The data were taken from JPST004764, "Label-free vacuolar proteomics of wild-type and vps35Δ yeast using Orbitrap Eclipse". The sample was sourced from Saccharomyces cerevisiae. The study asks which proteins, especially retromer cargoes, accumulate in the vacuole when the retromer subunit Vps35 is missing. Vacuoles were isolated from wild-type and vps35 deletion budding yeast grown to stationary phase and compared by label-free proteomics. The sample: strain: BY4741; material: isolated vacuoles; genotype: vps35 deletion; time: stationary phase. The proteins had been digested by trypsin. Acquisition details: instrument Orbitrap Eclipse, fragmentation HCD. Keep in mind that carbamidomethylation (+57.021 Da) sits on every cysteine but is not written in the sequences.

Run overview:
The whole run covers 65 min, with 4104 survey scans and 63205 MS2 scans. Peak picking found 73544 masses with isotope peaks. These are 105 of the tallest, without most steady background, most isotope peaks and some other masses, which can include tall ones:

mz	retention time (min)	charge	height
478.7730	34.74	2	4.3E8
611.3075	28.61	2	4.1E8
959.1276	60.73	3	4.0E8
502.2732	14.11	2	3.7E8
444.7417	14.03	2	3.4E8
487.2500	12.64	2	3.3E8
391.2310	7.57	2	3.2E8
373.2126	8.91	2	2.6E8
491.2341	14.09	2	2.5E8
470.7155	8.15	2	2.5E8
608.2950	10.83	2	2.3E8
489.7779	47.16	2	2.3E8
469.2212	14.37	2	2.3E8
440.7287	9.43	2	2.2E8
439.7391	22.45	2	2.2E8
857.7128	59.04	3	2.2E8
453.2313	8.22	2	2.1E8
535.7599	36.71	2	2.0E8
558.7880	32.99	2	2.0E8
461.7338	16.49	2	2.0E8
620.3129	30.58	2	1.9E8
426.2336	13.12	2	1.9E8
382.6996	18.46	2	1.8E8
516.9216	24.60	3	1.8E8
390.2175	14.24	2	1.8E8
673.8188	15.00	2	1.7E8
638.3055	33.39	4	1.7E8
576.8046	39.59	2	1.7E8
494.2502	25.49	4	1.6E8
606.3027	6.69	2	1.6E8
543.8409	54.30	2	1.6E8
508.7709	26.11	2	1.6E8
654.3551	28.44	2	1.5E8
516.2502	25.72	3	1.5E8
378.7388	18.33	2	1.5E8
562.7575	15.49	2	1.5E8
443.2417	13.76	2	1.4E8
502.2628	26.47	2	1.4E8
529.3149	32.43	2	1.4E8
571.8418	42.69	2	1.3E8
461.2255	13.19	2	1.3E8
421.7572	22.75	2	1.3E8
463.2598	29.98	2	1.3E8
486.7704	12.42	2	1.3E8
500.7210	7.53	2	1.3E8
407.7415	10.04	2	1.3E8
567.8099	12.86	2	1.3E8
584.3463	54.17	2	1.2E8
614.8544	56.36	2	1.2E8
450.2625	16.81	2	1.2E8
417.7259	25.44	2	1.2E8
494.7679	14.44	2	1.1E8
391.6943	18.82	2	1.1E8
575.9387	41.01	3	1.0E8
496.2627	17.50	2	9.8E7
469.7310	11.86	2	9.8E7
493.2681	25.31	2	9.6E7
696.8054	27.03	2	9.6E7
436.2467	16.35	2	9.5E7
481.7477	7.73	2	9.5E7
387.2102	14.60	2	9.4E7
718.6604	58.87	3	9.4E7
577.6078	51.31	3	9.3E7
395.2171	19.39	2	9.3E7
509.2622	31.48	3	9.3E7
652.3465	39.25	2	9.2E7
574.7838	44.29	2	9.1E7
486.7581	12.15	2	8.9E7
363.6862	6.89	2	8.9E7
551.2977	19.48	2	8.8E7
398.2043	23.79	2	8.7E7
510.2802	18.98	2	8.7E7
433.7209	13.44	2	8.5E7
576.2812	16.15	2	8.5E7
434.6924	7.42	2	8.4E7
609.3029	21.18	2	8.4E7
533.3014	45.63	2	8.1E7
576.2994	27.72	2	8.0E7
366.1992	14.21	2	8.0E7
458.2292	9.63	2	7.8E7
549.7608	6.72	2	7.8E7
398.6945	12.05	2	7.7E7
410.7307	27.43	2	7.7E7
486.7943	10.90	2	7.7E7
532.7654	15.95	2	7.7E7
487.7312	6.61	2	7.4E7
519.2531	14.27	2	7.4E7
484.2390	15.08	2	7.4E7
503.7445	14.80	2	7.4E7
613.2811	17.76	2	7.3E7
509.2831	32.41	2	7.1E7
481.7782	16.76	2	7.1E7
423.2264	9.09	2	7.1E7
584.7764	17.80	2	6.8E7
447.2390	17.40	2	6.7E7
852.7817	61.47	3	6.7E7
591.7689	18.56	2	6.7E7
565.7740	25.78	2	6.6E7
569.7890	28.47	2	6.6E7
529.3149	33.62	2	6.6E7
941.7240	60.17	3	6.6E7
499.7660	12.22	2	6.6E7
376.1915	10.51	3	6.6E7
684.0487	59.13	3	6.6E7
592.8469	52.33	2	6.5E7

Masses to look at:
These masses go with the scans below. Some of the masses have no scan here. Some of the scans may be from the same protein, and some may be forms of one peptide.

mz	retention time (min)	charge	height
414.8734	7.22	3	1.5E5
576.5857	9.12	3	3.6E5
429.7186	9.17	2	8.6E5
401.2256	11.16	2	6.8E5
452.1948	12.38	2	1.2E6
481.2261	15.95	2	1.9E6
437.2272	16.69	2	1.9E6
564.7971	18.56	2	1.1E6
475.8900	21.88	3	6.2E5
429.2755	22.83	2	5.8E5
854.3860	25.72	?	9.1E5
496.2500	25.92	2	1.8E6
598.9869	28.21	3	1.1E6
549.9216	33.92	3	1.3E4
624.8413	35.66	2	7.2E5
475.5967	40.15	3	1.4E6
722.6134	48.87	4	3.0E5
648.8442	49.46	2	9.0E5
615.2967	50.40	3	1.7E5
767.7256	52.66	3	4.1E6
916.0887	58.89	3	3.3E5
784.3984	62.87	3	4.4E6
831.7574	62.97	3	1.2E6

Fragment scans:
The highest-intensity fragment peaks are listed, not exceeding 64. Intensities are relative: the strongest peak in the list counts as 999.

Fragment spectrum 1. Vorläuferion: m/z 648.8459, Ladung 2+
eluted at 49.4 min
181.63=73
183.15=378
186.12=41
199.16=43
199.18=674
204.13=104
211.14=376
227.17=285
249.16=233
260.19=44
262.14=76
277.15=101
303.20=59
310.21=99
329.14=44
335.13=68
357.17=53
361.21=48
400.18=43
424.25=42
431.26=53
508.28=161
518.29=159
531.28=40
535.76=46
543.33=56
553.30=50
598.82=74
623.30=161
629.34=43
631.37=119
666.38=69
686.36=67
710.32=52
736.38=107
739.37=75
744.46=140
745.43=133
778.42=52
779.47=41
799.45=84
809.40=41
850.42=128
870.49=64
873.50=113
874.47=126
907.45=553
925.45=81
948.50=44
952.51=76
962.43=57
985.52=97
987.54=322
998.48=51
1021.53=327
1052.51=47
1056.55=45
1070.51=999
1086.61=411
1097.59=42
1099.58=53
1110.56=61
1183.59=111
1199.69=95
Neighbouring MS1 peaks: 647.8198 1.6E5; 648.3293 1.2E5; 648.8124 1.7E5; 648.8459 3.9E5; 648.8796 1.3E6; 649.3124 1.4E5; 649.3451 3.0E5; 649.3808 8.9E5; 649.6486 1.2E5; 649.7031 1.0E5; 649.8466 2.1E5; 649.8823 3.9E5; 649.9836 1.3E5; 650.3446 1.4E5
Peak annotations: {"a2": 199.18, "b2": 227.17, "y2": 262.14, "internal YGN": 335.13, "y3": 361.21, "internal GNID": 400.18, "y4": 508.28, "y9 2+": 535.76, "y5": 623.30, "y6": 736.38, "y7": 850.42, "y8": 907.45, "y9-H2O": 1052.51, "y9": 1070.51, "y10": 1183.59}
Proposed sequence: LLYGNIDFVDK (0.99)
Source protein: Autophagy-related protein 39 (ATG39, Q06159)

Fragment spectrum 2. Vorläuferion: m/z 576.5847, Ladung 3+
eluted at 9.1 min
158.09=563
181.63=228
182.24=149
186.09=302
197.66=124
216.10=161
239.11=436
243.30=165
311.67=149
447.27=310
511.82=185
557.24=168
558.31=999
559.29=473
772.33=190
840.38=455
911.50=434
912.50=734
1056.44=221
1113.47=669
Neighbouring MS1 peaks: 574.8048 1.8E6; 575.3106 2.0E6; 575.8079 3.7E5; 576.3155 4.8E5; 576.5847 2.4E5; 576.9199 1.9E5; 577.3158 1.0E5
Peak annotations: {"a2": 158.09, "b2": 186.09, "y10 2+": 557.24, "y7": 840.38, "y9": 1056.44, "y10": 1113.47}
Proposed sequence: NADTNVGDTPDHTQDK (0.90)
Source protein: ATP-dependent RNA helicase DOB1 (MTR4, P47047)

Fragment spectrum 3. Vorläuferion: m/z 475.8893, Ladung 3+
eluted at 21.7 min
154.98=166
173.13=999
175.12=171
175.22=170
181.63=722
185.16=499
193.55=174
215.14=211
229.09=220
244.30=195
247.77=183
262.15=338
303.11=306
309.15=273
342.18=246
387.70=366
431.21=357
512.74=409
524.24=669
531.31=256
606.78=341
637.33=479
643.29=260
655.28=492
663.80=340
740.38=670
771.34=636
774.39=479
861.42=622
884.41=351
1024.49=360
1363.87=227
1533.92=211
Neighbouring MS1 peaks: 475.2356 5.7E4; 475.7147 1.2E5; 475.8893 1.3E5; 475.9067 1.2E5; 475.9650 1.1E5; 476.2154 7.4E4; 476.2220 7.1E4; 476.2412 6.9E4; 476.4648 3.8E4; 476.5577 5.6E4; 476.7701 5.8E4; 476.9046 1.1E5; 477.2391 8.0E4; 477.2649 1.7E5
Peak annotations: {"y1": 175.12, "internal NGM": 303.11, "y6 2+": 387.70, "y7 2+": 431.21, "y8 2+": 512.74, "y4": 524.24, "y10 2+": 606.78, "y5": 637.33, "y11-NH3 2+": 655.28, "y11 2+": 663.80, "b7-H2O": 771.34, "y6": 774.39, "y7": 861.42, "b8-H2O": 884.41, "y8": 1024.49}
Proposed sequence: VNGMYSHIYGER (0.99)
Source protein: Protein YIM1 (YIM1, P28625)

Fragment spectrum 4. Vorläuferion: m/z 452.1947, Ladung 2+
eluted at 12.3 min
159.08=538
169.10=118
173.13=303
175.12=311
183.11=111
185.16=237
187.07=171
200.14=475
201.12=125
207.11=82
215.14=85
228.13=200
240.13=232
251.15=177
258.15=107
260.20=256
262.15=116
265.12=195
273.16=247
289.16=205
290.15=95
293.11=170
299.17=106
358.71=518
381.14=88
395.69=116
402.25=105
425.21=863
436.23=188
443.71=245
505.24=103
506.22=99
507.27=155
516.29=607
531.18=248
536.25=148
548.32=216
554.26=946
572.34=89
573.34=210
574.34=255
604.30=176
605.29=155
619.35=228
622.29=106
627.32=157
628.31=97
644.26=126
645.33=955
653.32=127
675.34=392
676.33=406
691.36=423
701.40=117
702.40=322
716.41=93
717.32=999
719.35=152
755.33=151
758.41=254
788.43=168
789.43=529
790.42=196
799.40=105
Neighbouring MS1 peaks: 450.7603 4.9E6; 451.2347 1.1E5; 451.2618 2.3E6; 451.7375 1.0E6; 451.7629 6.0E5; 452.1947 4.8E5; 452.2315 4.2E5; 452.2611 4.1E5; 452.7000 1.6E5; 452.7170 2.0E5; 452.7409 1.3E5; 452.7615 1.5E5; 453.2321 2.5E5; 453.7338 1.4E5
Peak annotations: {"a2": 159.08, "y1": 175.12, "b2": 187.07, "y2": 262.15, "y3": 425.21, "y4-H2O": 536.25, "y4": 554.26, "y5": 717.32}
Proposed sequence: DAYEYSR (0.95)
Source protein: SAGA complex/transcription factor TFIID complex subunit TAF10 (TAF10, Q12030)

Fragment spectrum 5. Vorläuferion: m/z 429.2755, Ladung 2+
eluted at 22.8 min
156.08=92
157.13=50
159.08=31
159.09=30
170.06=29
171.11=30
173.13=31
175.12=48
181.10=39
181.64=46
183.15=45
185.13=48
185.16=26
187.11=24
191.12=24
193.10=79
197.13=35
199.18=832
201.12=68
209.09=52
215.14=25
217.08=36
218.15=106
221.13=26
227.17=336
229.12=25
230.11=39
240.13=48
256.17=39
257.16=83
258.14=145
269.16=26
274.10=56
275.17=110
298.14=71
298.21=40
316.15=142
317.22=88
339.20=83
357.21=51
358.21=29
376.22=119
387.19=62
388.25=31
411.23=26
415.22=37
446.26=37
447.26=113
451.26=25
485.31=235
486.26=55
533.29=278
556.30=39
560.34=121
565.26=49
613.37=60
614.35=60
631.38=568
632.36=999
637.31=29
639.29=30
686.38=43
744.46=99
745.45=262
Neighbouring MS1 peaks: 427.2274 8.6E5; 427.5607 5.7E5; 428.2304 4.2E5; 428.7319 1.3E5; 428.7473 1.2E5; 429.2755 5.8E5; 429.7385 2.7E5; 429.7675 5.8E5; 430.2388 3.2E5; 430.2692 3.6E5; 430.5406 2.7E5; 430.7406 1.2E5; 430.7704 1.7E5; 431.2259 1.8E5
Peak annotations: {"a2": 199.18, "b2": 227.17, "internal ALA": 256.17, "y2-H2O": 257.16, "y2-NH3": 258.14, "y2": 275.17, "b3": 298.21, "internal ALAT": 357.21, "y3": 376.22, "y4": 447.26, "y5": 560.34, "y6-H2O": 613.37, "y6-NH3": 614.35, "y6": 631.38, "y7": 744.46}
Proposed sequence: LLALATQK (0.99)
Source protein: SAGA complex/transcription factor TFIID complex subunit TAF10 (TAF10, Q12030)

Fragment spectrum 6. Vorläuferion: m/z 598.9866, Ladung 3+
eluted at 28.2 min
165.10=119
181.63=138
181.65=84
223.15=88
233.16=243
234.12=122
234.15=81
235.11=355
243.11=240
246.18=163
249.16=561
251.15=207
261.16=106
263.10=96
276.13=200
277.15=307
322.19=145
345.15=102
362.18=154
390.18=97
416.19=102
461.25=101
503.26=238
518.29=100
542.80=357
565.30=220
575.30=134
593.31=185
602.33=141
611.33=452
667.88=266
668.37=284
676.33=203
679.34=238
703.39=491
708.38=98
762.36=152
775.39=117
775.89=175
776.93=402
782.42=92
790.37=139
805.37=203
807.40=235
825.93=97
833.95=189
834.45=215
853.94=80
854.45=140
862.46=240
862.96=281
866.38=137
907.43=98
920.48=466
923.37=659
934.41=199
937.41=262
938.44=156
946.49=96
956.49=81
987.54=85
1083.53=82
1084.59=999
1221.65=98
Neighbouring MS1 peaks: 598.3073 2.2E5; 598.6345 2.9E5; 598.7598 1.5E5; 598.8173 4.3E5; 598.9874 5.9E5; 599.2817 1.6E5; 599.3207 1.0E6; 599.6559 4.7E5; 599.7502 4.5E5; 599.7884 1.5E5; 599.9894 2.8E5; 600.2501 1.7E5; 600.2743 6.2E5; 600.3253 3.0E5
Peak annotations: {"b3": 243.11, "y2": 246.18, "internal ALH": 322.19, "a4": 362.18, "b4": 390.18, "y13 3+": 518.29, "y9 2+": 542.80, "precursor-NH3 3+": 593.31, "y10-H2O 2+": 602.33, "y10 2+": 611.33, "y11 2+": 667.88, "y11 2+ isotope": 668.37, "y12 2+": 703.39, "b14 2+": 775.39, "b14 2+ isotope": 775.89, "y13 2+": 776.93, "y14 2+": 833.95, "y14 2+ isotope": 834.45, "y15-NH3 2+": 853.94, "y15-NH3 2+ isotope": 854.45, "y15 2+": 862.46, "y15 2+ isotope": 862.96, "y8": 987.54, "y9": 1084.59, "y10": 1221.65}
Proposed sequence: AGNFALHPEVVREEVK (0.99)
Source protein: NADPH dehydrogenase 2 (OYE2, Q03558)
Another precursor seems to contribute: LYLQNPAYSK (2+), giving y2 234.15, b2 277.15, y5 565.30, y6 679.34, y7 807.40, y8 920.48

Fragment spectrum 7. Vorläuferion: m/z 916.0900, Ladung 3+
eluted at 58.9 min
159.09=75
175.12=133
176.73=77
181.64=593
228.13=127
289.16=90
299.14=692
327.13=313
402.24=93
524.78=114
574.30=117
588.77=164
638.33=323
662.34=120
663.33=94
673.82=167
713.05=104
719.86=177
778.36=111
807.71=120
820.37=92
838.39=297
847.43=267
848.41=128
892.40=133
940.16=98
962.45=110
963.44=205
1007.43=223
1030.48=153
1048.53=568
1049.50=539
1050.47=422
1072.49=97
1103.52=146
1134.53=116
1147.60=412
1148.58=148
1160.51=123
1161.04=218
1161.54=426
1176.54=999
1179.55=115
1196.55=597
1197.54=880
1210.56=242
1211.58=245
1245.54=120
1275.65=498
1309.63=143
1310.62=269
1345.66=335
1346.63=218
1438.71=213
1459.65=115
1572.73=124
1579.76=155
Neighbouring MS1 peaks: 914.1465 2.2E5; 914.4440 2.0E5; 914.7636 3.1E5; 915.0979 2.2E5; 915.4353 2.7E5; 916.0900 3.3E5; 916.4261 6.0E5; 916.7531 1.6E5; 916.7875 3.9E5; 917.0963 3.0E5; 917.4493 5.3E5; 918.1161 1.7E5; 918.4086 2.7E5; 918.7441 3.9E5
Peak annotations: {"imm. W": 159.09, "y1": 175.12, "a2": 299.14, "b2": 327.13, "y5": 662.34, "y7": 892.40, "y8": 1007.43, "y18 2+": 1103.52, "y19 2+": 1161.04, "y19 2+ isotope": 1161.54, "y20 2+": 1210.56, "y11": 1345.66, "y13": 1579.76}
Proposed sequence: YYVDFDNHIAYPLKDDDLMGWR (0.90)
Source protein: Autophagy-related protein 39 (ATG39, Q06159)
Another precursor seems to contribute: IIEEHDTPLVQYIFSDSQTEINR (3+), giving y2 289.16, y3 402.24, b7 838.39, y7 847.43, y8 962.45, b9 1048.53, b10 1147.60, y10 1196.55, b11 1275.65, y11 1309.63, b12 1438.71

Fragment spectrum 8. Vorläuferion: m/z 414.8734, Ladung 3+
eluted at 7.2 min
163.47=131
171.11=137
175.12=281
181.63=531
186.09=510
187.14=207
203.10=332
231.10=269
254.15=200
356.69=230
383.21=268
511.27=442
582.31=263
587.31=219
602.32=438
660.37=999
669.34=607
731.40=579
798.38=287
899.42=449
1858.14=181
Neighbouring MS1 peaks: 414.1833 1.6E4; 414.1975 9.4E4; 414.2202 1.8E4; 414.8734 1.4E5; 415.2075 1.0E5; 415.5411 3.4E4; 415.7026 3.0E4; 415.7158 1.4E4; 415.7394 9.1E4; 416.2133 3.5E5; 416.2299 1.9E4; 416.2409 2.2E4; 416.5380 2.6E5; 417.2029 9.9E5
Peak annotations: {"y1": 175.12, "a2": 187.14, "y3": 383.21, "y4": 511.27, "y5": 582.31, "y6": 669.34, "y7": 798.38, "y8": 899.42}
Proposed sequence: LTETESAQAHR (0.99)
Source protein: Protein ECM21 (ECM21, P38167)

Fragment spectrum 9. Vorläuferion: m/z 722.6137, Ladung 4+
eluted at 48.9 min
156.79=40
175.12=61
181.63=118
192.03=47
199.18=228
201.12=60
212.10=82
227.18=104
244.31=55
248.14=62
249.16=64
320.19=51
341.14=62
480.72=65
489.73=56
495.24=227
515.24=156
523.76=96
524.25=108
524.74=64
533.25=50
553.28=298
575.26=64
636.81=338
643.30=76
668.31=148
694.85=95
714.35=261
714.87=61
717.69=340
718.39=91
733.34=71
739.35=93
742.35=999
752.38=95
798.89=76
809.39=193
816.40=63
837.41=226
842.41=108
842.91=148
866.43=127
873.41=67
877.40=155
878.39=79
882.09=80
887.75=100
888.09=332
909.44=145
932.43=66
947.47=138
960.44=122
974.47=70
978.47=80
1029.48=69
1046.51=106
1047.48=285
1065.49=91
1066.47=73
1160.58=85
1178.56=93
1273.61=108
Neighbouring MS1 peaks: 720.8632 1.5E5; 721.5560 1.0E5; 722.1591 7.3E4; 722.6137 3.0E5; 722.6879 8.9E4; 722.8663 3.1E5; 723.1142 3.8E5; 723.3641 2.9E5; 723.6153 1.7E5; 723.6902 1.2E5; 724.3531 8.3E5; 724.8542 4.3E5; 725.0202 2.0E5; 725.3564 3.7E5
Peak annotations: {"y1": 175.12, "a2": 199.18, "internal SI": 201.12, "internal PN": 212.10, "b2": 227.18, "internal NPE": 341.14, "y14 3+": 495.24, "y10 2+": 523.76, "y5": 553.28, "internal PNPEH": 575.26, "y12 2+": 636.81, "y6": 668.31, "y14-H2O 2+": 733.34, "y7": 739.35, "y14 2+": 742.35, "y15 2+": 798.89, "y16 2+": 842.41, "y16 2+ isotope": 842.91, "y25 3+": 887.75, "y9": 909.44, "y18 2+": 974.47, "y10-NH3": 1029.48, "y10": 1046.51, "y24-H2O 2+": 1273.61}
Proposed sequence: IIPPYGIDAYTSIPNPEHAVAN[+0.9840]GPSHR (0.90)
Source protein: Protein ECM21 (ECM21, P38167)

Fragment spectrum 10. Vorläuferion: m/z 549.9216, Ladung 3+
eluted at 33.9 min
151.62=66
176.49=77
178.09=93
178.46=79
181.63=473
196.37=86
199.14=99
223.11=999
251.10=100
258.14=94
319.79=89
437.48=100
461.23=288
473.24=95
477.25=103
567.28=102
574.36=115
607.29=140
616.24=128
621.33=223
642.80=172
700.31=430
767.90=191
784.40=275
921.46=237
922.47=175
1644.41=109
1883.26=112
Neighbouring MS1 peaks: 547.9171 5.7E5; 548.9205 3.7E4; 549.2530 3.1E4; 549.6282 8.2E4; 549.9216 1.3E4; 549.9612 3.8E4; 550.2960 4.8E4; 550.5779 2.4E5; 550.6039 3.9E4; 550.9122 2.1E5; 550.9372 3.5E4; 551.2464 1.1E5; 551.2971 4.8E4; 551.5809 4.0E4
Peak annotations: none made
Proposed sequence: unknown

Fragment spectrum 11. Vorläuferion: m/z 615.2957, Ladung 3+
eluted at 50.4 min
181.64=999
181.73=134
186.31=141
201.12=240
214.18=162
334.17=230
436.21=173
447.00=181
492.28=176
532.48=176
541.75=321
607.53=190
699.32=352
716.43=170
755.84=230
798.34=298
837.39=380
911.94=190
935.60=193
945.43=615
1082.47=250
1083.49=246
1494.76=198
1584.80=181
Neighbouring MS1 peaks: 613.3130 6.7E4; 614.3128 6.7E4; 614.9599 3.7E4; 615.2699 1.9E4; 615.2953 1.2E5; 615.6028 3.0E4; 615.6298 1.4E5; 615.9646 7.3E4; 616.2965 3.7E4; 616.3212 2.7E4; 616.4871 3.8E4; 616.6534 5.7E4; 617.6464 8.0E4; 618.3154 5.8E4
Peak annotations: {"b3": 334.17, "y8 2+": 541.75, "y11 2+": 699.32, "y6": 798.34, "y13 2+": 837.39, "y7": 945.43, "y8": 1082.47}
Proposed sequence: GLYLDSLHFSNVYCR (0.90)
Source protein: Protein ECM21 (ECM21, P38167)

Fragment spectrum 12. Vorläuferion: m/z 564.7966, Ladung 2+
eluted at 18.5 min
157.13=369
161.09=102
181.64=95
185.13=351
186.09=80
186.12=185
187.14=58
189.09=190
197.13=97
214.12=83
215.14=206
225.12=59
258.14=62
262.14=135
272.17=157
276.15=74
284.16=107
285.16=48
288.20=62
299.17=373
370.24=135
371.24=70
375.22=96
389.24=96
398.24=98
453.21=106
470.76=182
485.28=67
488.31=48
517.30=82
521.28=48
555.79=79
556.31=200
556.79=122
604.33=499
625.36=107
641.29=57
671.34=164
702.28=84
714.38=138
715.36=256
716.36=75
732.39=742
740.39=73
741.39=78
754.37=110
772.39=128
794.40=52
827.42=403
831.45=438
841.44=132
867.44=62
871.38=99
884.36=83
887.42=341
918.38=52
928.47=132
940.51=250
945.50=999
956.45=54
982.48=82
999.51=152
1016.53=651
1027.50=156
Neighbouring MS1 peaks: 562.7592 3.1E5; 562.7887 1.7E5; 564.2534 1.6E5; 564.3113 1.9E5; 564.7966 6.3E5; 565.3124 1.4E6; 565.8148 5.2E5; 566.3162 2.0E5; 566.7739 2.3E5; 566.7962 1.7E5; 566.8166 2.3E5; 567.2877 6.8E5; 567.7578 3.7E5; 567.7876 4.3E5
Peak annotations: {"a2": 161.09, "b2": 189.09, "y2": 262.14, "b3-H2O": 284.16, "y3": 375.22, "y8 2+": 470.76, "y4": 488.31, "y9 2+": 521.28, "precursor-H2O 2+": 555.79, "y5": 625.36, "b6": 641.29, "y6": 740.39, "b7": 754.37, "y7": 827.42, "b8": 867.44, "y8": 940.51, "b9": 982.48}
Proposed sequence: STLSDHIIDK (0.99)
Source protein: Autophagy-related protein 39 (ATG39, Q06159)

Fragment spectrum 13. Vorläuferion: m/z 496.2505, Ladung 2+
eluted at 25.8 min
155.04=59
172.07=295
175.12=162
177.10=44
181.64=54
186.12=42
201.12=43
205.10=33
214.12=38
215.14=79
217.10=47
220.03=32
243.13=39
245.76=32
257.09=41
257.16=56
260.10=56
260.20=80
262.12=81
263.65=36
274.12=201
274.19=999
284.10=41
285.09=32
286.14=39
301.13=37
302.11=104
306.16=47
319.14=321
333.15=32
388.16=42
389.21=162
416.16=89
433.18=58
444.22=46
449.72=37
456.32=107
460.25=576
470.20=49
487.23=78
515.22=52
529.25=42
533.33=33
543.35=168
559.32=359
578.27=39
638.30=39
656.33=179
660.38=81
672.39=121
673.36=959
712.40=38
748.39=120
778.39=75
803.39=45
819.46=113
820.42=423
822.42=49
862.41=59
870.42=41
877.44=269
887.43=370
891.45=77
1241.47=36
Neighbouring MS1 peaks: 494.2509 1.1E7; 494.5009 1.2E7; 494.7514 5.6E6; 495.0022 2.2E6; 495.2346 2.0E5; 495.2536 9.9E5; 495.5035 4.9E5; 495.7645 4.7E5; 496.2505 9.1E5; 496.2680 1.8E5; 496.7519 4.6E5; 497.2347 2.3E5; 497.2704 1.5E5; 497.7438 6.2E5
Peak annotations: {"b2-NH3": 155.04, "b2": 172.07, "y1": 175.12, "internal GF-CO": 177.10, "internal NV-CO": 186.12, "internal GF": 205.10, "internal NV": 214.12, "y2-NH3": 257.16, "internal FN": 262.12, "y2": 274.19, "internal VAD": 286.14, "b3-H2O": 301.13, "b3-NH3": 302.11, "b3": 319.14, "y3": 389.21, "b4-NH3": 416.16, "b4": 433.18, "y4": 460.25, "b5-NH3": 515.22, "y5": 559.32, "y6-NH3": 656.33, "y6": 673.36, "y7": 820.42}
Proposed sequence: NGFNVADVR (0.99)
Source protein: SAGA complex/transcription factor TFIID complex subunit TAF10 (TAF10, Q12030)

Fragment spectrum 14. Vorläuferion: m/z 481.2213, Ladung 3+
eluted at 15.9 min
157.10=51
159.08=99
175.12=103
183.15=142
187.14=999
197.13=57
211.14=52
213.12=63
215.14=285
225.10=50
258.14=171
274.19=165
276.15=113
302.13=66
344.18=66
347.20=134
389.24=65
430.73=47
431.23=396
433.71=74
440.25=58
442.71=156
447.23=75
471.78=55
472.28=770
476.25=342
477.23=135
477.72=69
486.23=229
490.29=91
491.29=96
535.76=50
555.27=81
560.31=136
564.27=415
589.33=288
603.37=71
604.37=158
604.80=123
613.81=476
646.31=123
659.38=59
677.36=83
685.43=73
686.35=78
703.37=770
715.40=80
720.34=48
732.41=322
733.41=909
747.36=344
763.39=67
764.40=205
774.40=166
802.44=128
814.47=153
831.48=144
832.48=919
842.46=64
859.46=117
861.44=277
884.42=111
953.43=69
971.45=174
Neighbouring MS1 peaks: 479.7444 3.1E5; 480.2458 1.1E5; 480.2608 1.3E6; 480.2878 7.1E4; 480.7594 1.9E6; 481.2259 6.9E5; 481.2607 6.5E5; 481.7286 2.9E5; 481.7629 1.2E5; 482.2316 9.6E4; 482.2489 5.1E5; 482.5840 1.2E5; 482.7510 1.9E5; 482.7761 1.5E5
Peak annotations: {"y1": 175.12, "y6": 774.40}
Proposed sequence: VNGM[+15.9949]YSHIYGER (0.60)
Source protein: Protein YIM1 (YIM1, P28625), if the peptide is right
Another precursor seems to contribute: KVEITLEK (2+), giving y2 276.15, y3 389.24, y4 490.29, y5 603.37, y6 732.41, y7 831.48

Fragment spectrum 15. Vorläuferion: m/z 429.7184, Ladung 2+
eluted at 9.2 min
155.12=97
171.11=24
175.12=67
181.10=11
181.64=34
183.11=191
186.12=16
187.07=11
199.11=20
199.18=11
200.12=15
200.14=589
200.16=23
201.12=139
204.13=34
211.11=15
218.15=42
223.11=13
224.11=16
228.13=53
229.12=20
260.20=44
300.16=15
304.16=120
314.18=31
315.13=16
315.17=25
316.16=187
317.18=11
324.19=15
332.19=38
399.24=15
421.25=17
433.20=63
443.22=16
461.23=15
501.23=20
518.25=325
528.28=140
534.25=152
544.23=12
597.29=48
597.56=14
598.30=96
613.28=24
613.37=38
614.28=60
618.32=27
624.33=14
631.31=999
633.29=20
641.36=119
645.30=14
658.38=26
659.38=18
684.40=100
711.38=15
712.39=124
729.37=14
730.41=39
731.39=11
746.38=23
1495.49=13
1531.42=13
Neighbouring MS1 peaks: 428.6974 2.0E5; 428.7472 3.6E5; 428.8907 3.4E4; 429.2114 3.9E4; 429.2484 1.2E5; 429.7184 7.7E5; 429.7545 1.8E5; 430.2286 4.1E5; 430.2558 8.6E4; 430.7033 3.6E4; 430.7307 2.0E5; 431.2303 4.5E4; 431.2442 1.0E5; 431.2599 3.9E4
Peak annotations: {"internal PT-CO": 171.11, "y1": 175.12, "internal PT-H2O": 181.10, "internal PT": 199.11, "a2": 200.14, "b2-NH3": 211.11, "b2": 228.13, "y2": 304.16, "y5 2+": 316.16, "y3": 433.20, "y4": 534.25, "y5-NH3": 614.28, "y5": 631.31}
Proposed sequence: NIPTEER (0.99)
Source protein: Protein ECM21 (ECM21, P38167)

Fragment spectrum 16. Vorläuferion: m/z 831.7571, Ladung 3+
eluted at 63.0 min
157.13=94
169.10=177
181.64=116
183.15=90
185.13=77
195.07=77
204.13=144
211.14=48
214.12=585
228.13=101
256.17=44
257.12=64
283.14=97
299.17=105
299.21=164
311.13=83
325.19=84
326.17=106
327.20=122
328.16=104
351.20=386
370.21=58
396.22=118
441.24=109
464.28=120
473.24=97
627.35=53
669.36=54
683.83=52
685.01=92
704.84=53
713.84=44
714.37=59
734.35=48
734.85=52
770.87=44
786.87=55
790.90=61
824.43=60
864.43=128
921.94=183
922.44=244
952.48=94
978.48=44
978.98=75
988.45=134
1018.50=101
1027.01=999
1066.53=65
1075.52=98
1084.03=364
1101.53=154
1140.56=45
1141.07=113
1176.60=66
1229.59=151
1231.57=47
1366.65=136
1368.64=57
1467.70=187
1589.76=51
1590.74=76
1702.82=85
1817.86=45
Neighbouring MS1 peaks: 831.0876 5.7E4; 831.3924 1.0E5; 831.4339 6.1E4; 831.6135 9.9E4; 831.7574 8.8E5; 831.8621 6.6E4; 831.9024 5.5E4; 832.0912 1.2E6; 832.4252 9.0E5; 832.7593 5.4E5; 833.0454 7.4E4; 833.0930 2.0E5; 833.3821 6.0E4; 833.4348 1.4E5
Peak annotations: {"internal AL-CO": 157.13, "internal PI-CO": 183.15, "internal AL": 185.13, "y2": 204.13, "internal PI": 211.14, "b3": 214.12, "internal LN": 228.13, "internal AAL": 256.17, "internal ALN": 299.17, "a4": 299.21, "internal LNP": 325.19, "internal PID": 326.17, "b4": 327.20, "y3": 351.20, "internal AALN": 370.21, "internal ALNP": 396.22, "b5": 441.24, "y4": 464.28, "internal PIDF": 473.24, "y5": 627.35, "y11 2+": 683.83, "y6": 714.37, "y12 2+": 734.35, "y12 2+ isotope": 734.85, "y13 2+": 790.90, "y14 2+": 864.43, "y15 2+": 921.94, "y15 2+ isotope": 922.44, "y16 2+": 978.48, "y16 2+ isotope": 978.98, "y8": 988.45, "y17-NH3 2+": 1018.50, "y17 2+": 1027.01, "y18-NH3 2+": 1075.52, "y18 2+": 1084.03, "y9": 1101.53, "y19 2+": 1140.56, "y19 2+ isotope": 1141.07, "y10": 1229.59, "y11": 1366.65, "y12": 1467.70}
Proposed sequence: AAALNPIDFITHQLCNSYIFGK (0.99)
Source protein: Protein YIM1 (YIM1, P28625)

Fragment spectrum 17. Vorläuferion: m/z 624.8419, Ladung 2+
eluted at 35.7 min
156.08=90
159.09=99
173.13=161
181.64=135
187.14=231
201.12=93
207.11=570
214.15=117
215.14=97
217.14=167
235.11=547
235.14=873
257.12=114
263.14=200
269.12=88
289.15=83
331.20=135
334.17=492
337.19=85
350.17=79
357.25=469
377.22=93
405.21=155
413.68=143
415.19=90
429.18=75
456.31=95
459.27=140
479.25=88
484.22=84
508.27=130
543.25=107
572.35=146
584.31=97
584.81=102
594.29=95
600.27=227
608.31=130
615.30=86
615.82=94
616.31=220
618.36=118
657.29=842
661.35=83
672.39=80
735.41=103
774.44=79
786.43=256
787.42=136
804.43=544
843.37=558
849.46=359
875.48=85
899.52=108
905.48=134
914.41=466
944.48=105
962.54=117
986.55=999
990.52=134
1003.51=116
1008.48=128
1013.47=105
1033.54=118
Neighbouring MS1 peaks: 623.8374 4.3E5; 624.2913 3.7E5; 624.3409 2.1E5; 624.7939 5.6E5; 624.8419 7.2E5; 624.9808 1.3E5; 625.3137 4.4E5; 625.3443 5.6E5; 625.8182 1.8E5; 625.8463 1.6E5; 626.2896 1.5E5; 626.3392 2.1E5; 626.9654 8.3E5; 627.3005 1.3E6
Peak annotations: {"a2": 235.14, "b2": 263.14, "b3": 350.17, "y3": 357.25, "y4": 456.31, "y6": 672.39, "y7": 786.43, "y8": 899.52, "y9": 986.55}
Proposed sequence: YVSLNSEVPIK (0.99)
Source protein: Protein ECM21 (ECM21, P38167)

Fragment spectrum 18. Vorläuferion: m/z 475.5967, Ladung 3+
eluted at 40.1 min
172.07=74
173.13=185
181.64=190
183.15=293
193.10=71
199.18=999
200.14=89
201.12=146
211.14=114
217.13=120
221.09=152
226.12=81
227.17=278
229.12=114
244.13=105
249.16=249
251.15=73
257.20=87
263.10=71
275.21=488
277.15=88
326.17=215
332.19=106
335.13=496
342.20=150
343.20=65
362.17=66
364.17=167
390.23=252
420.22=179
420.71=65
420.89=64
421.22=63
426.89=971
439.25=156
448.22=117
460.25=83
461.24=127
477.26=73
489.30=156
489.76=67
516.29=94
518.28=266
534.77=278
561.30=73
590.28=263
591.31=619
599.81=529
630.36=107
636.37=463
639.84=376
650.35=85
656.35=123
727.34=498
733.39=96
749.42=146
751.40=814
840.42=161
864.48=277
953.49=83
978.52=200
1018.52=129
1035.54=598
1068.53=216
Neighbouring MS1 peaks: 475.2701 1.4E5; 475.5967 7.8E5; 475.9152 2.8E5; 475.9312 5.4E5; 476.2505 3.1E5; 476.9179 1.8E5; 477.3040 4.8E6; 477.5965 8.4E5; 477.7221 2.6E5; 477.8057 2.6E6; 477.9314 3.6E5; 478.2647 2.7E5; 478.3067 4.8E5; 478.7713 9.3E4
Compared with scan 1, this peptide measures about 128.09 Da heavier. The peaks in common include that scan's b2. Shifted by that mass: that scan's y3 to 489.30 (y4 here), y4 to 636.37 (y5 here), y5 to 751.40 (y6 here), y6 to 864.48 (y7 here), y7 to 978.52 (y8 here).
Peak annotations: {"internal GN": 172.07, "internal YG-CO": 193.10, "a2": 199.18, "internal ID-CO": 201.12, "internal YG": 221.09, "b2": 227.17, "internal ID": 229.12, "internal DK": 244.13, "internal LY-CO": 249.16, "y2-H2O": 257.20, "internal DF": 263.10, "y2": 275.21, "internal LY": 277.15, "internal YGN": 335.13, "internal DFV": 362.17, "b3": 390.23, "internal LYGN": 448.22, "y4": 489.30, "y8 2+": 489.76, "y9 2+": 518.28, "b5": 561.30, "y10 2+": 599.81, "y5": 636.37, "b11 2+": 639.84, "y11 2+": 656.35, "y6-H2O": 733.39, "y6": 751.40, "y7": 864.48, "y8": 978.52, "b9-NH3": 1018.52, "b9": 1035.54}
Proposed sequence: LLYGNIDFVDKK (0.99)
Source protein: Autophagy-related protein 39 (ATG39, Q06159)
Another precursor seems to contribute: FPLDLIHEEGQK (3+), giving y3 332.19, y4 461.24, y5 590.28, y6 727.34, y7 840.42, y8 953.49, y9 1068.53

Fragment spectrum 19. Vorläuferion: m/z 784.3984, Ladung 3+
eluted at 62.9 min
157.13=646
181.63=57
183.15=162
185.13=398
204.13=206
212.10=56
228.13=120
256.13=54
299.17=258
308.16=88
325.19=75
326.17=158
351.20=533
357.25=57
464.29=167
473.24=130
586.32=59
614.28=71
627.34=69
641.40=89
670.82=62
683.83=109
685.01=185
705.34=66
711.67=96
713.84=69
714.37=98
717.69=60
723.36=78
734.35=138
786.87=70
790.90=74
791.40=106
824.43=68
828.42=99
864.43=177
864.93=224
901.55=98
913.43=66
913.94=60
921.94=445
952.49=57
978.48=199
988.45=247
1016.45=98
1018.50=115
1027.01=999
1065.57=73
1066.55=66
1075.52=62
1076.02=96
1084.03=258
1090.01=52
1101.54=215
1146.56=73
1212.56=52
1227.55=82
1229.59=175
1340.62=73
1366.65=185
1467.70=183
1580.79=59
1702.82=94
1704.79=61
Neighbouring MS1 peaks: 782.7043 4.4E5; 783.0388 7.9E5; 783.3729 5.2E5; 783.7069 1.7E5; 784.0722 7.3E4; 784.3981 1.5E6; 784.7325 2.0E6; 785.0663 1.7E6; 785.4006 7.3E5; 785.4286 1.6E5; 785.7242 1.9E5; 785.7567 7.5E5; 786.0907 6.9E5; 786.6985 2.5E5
Relative to scan 16, the neutral mass is about 142.08 Da lighter. Recurring here: scan 16's y12, y12 2+, y13 2+, y14 2+, y15 2+, y16 2+, y17 2+ and y18 2+. Shifted by that mass: that scan's b4 to 185.13 (b2 here), b5 to 299.17 (b3 here).
Peak annotations: {"a2": 157.13, "b2": 185.13, "y2": 204.13, "internal NP": 212.10, "internal LN": 228.13, "b3": 299.17, "internal LNP": 325.19, "internal PID": 326.17, "y3": 351.20, "y4": 464.29, "internal PIDF": 473.24, "internal PIDFI": 586.32, "y5": 627.34, "y11 2+": 683.83, "y17 3+": 685.01, "y12 2+": 734.35, "y13 2+": 790.90, "y13 2+ isotope": 791.40, "y7": 828.42, "y14 2+": 864.43, "y14 2+ isotope": 864.93, "y15-NH3 2+": 913.43, "y15 2+": 921.94, "y16 2+": 978.48, "y8": 988.45, "y17-NH3 2+": 1018.50, "y17 2+": 1027.01, "y18-NH3 2+": 1075.52, "y18-NH3 2+ isotope": 1076.02, "y18 2+": 1084.03, "y9": 1101.54, "y10-NH3": 1212.56, "y10": 1229.59, "y11": 1366.65, "y12": 1467.70, "y13": 1580.79}
Proposed sequence: ALNPIDFITHQLCNSYIFGK (0.99)
Source protein: Protein YIM1 (YIM1, P28625)

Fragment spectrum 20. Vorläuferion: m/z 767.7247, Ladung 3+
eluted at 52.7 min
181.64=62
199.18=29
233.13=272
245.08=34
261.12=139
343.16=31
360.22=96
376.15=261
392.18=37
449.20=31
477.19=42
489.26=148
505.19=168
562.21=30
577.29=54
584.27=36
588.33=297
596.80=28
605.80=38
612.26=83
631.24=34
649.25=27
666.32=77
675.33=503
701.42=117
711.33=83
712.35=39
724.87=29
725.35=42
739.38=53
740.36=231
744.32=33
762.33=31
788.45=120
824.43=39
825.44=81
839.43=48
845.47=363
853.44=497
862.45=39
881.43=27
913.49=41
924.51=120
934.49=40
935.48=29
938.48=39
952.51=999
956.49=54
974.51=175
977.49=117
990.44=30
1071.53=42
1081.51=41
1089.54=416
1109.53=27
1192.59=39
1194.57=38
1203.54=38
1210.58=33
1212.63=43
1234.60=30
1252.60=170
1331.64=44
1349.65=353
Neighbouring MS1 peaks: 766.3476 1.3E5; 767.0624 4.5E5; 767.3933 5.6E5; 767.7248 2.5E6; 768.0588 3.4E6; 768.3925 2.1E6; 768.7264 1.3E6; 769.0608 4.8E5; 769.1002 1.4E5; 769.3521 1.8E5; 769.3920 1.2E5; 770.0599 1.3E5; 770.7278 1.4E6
Peak annotations: {"internal PY-CO": 233.13, "internal DE": 245.08, "internal PY": 261.12, "internal VEN": 343.16, "y3": 360.22, "internal PYD": 376.15, "internal DYL": 392.18, "internal LGYD": 449.20, "y4": 489.26, "internal PYDE": 505.19, "internal PYDEG": 562.21, "b5": 577.29, "y5": 588.33, "internal PYDEGS": 649.25, "y12-H2O 2+": 666.32, "y12 2+": 675.33, "y6": 701.42, "y13 2+": 724.87, "b6": 740.36, "y7": 788.45, "y8": 845.47, "b7": 853.44, "a8": 924.51, "b8-NH3": 935.48, "b8": 952.51, "y9-H2O": 956.49, "y9": 974.51, "y10-H2O": 1071.53, "y10": 1089.54, "b10": 1212.63, "y11-H2O": 1234.60, "y11": 1252.60, "y12-H2O": 1331.64, "y12": 1349.65}
Proposed sequence: KLGYDYLVPYDEGSIVENVK (0.99)
Source protein: Protein YIM1 (YIM1, P28625)

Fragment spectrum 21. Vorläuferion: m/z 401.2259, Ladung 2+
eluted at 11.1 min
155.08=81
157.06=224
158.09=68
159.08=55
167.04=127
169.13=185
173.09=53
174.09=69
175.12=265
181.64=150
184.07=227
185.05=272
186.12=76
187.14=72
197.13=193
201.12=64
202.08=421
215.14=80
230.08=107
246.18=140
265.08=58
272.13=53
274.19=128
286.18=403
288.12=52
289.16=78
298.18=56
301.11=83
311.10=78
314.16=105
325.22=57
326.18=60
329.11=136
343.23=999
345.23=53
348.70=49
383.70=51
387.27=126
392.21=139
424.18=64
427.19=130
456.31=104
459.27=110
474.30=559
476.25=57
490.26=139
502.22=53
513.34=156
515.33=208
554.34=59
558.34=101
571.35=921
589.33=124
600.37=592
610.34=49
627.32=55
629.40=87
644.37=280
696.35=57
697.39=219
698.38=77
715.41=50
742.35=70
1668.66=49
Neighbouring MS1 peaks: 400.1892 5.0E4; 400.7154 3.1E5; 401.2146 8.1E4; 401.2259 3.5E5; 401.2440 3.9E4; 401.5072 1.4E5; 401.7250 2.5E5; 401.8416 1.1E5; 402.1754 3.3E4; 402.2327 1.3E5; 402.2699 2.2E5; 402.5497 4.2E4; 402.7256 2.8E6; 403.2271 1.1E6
Peak annotations: {"a2": 174.09, "b2-H2O": 184.07, "b2-NH3": 185.05, "b2": 202.08, "y2": 246.18, "y3-H2O": 325.22, "b4-NH3": 329.11, "y3": 343.23, "y7-H2O 2+": 348.70, "y4": 456.31, "y5": 513.34, "y6": 600.37, "y7-NH3": 697.39}
Proposed sequence: SNSGLPVK (0.99)
Source protein: Protein ECM21 (ECM21, P38167)

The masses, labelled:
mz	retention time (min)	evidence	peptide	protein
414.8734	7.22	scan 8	LTETESAQAHR	ECM21
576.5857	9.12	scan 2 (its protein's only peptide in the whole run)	NADTNVGDTPDHTQDK	MTR4 (rests on one peptide)
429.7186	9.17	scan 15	NIPTEER	ECM21
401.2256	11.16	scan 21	SNSGLPVK	ECM21
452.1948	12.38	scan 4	DAYEYSR	TAF10
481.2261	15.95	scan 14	VNGM[+15.9949]YSHIYGER (uncertain)	YIM1, if the peptide is right
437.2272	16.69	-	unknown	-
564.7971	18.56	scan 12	STLSDHIIDK	ATG39
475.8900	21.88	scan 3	VNGMYSHIYGER	YIM1
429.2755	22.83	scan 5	LLALATQK	TAF10
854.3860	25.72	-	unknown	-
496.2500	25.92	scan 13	NGFNVADVR	TAF10
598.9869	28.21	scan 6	AGNFALHPEVVREEVK	OYE2
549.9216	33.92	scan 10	unknown	-
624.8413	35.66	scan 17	YVSLNSEVPIK	ECM21
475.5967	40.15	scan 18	LLYGNIDFVDKK	ATG39
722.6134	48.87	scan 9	IIPPYGIDAYTSIPNPEHAVAN[+0.9840]GPSHR	ECM21
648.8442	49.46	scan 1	LLYGNIDFVDK	ATG39
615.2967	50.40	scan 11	GLYLDSLHFSNVYCR	ECM21
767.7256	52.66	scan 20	KLGYDYLVPYDEGSIVENVK	YIM1
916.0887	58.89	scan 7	YYVDFDNHIAYPLKDDDLMGWR	ATG39
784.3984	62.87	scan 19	ALNPIDFITHQLCNSYIFGK	YIM1
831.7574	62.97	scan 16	AAALNPIDFITHQLCNSYIFGK	YIM1

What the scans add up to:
- Scans 1, 7, 12 and 18: 4 peptides of Autophagy-related protein 39 (ATG39, Q06159). These scans cover residues 126-135, 189-200 and 218-239 of its 398 residues.
- Scans 3, 16, 19 and 20: 4 peptides of Protein YIM1 (YIM1, P28625). These scans cover residues 44-65, 95-106 and 210-229 of its 365 residues. Scan 14 may belong here too.
- Scans 4, 5 and 13: 3 peptides of SAGA complex/transcription factor TFIID complex subunit TAF10 (TAF10, Q12030). These scans cover residues 100-108, 112-119 and 127-133 of its 206 residues.
- Scans 8, 9, 11, 15, 17 and 21: 6 peptides of Protein ECM21 (ECM21, P38167). These scans cover residues 411-417, 514-524, 599-609, 746-772, 808-815 and 826-840 of its 1117 residues.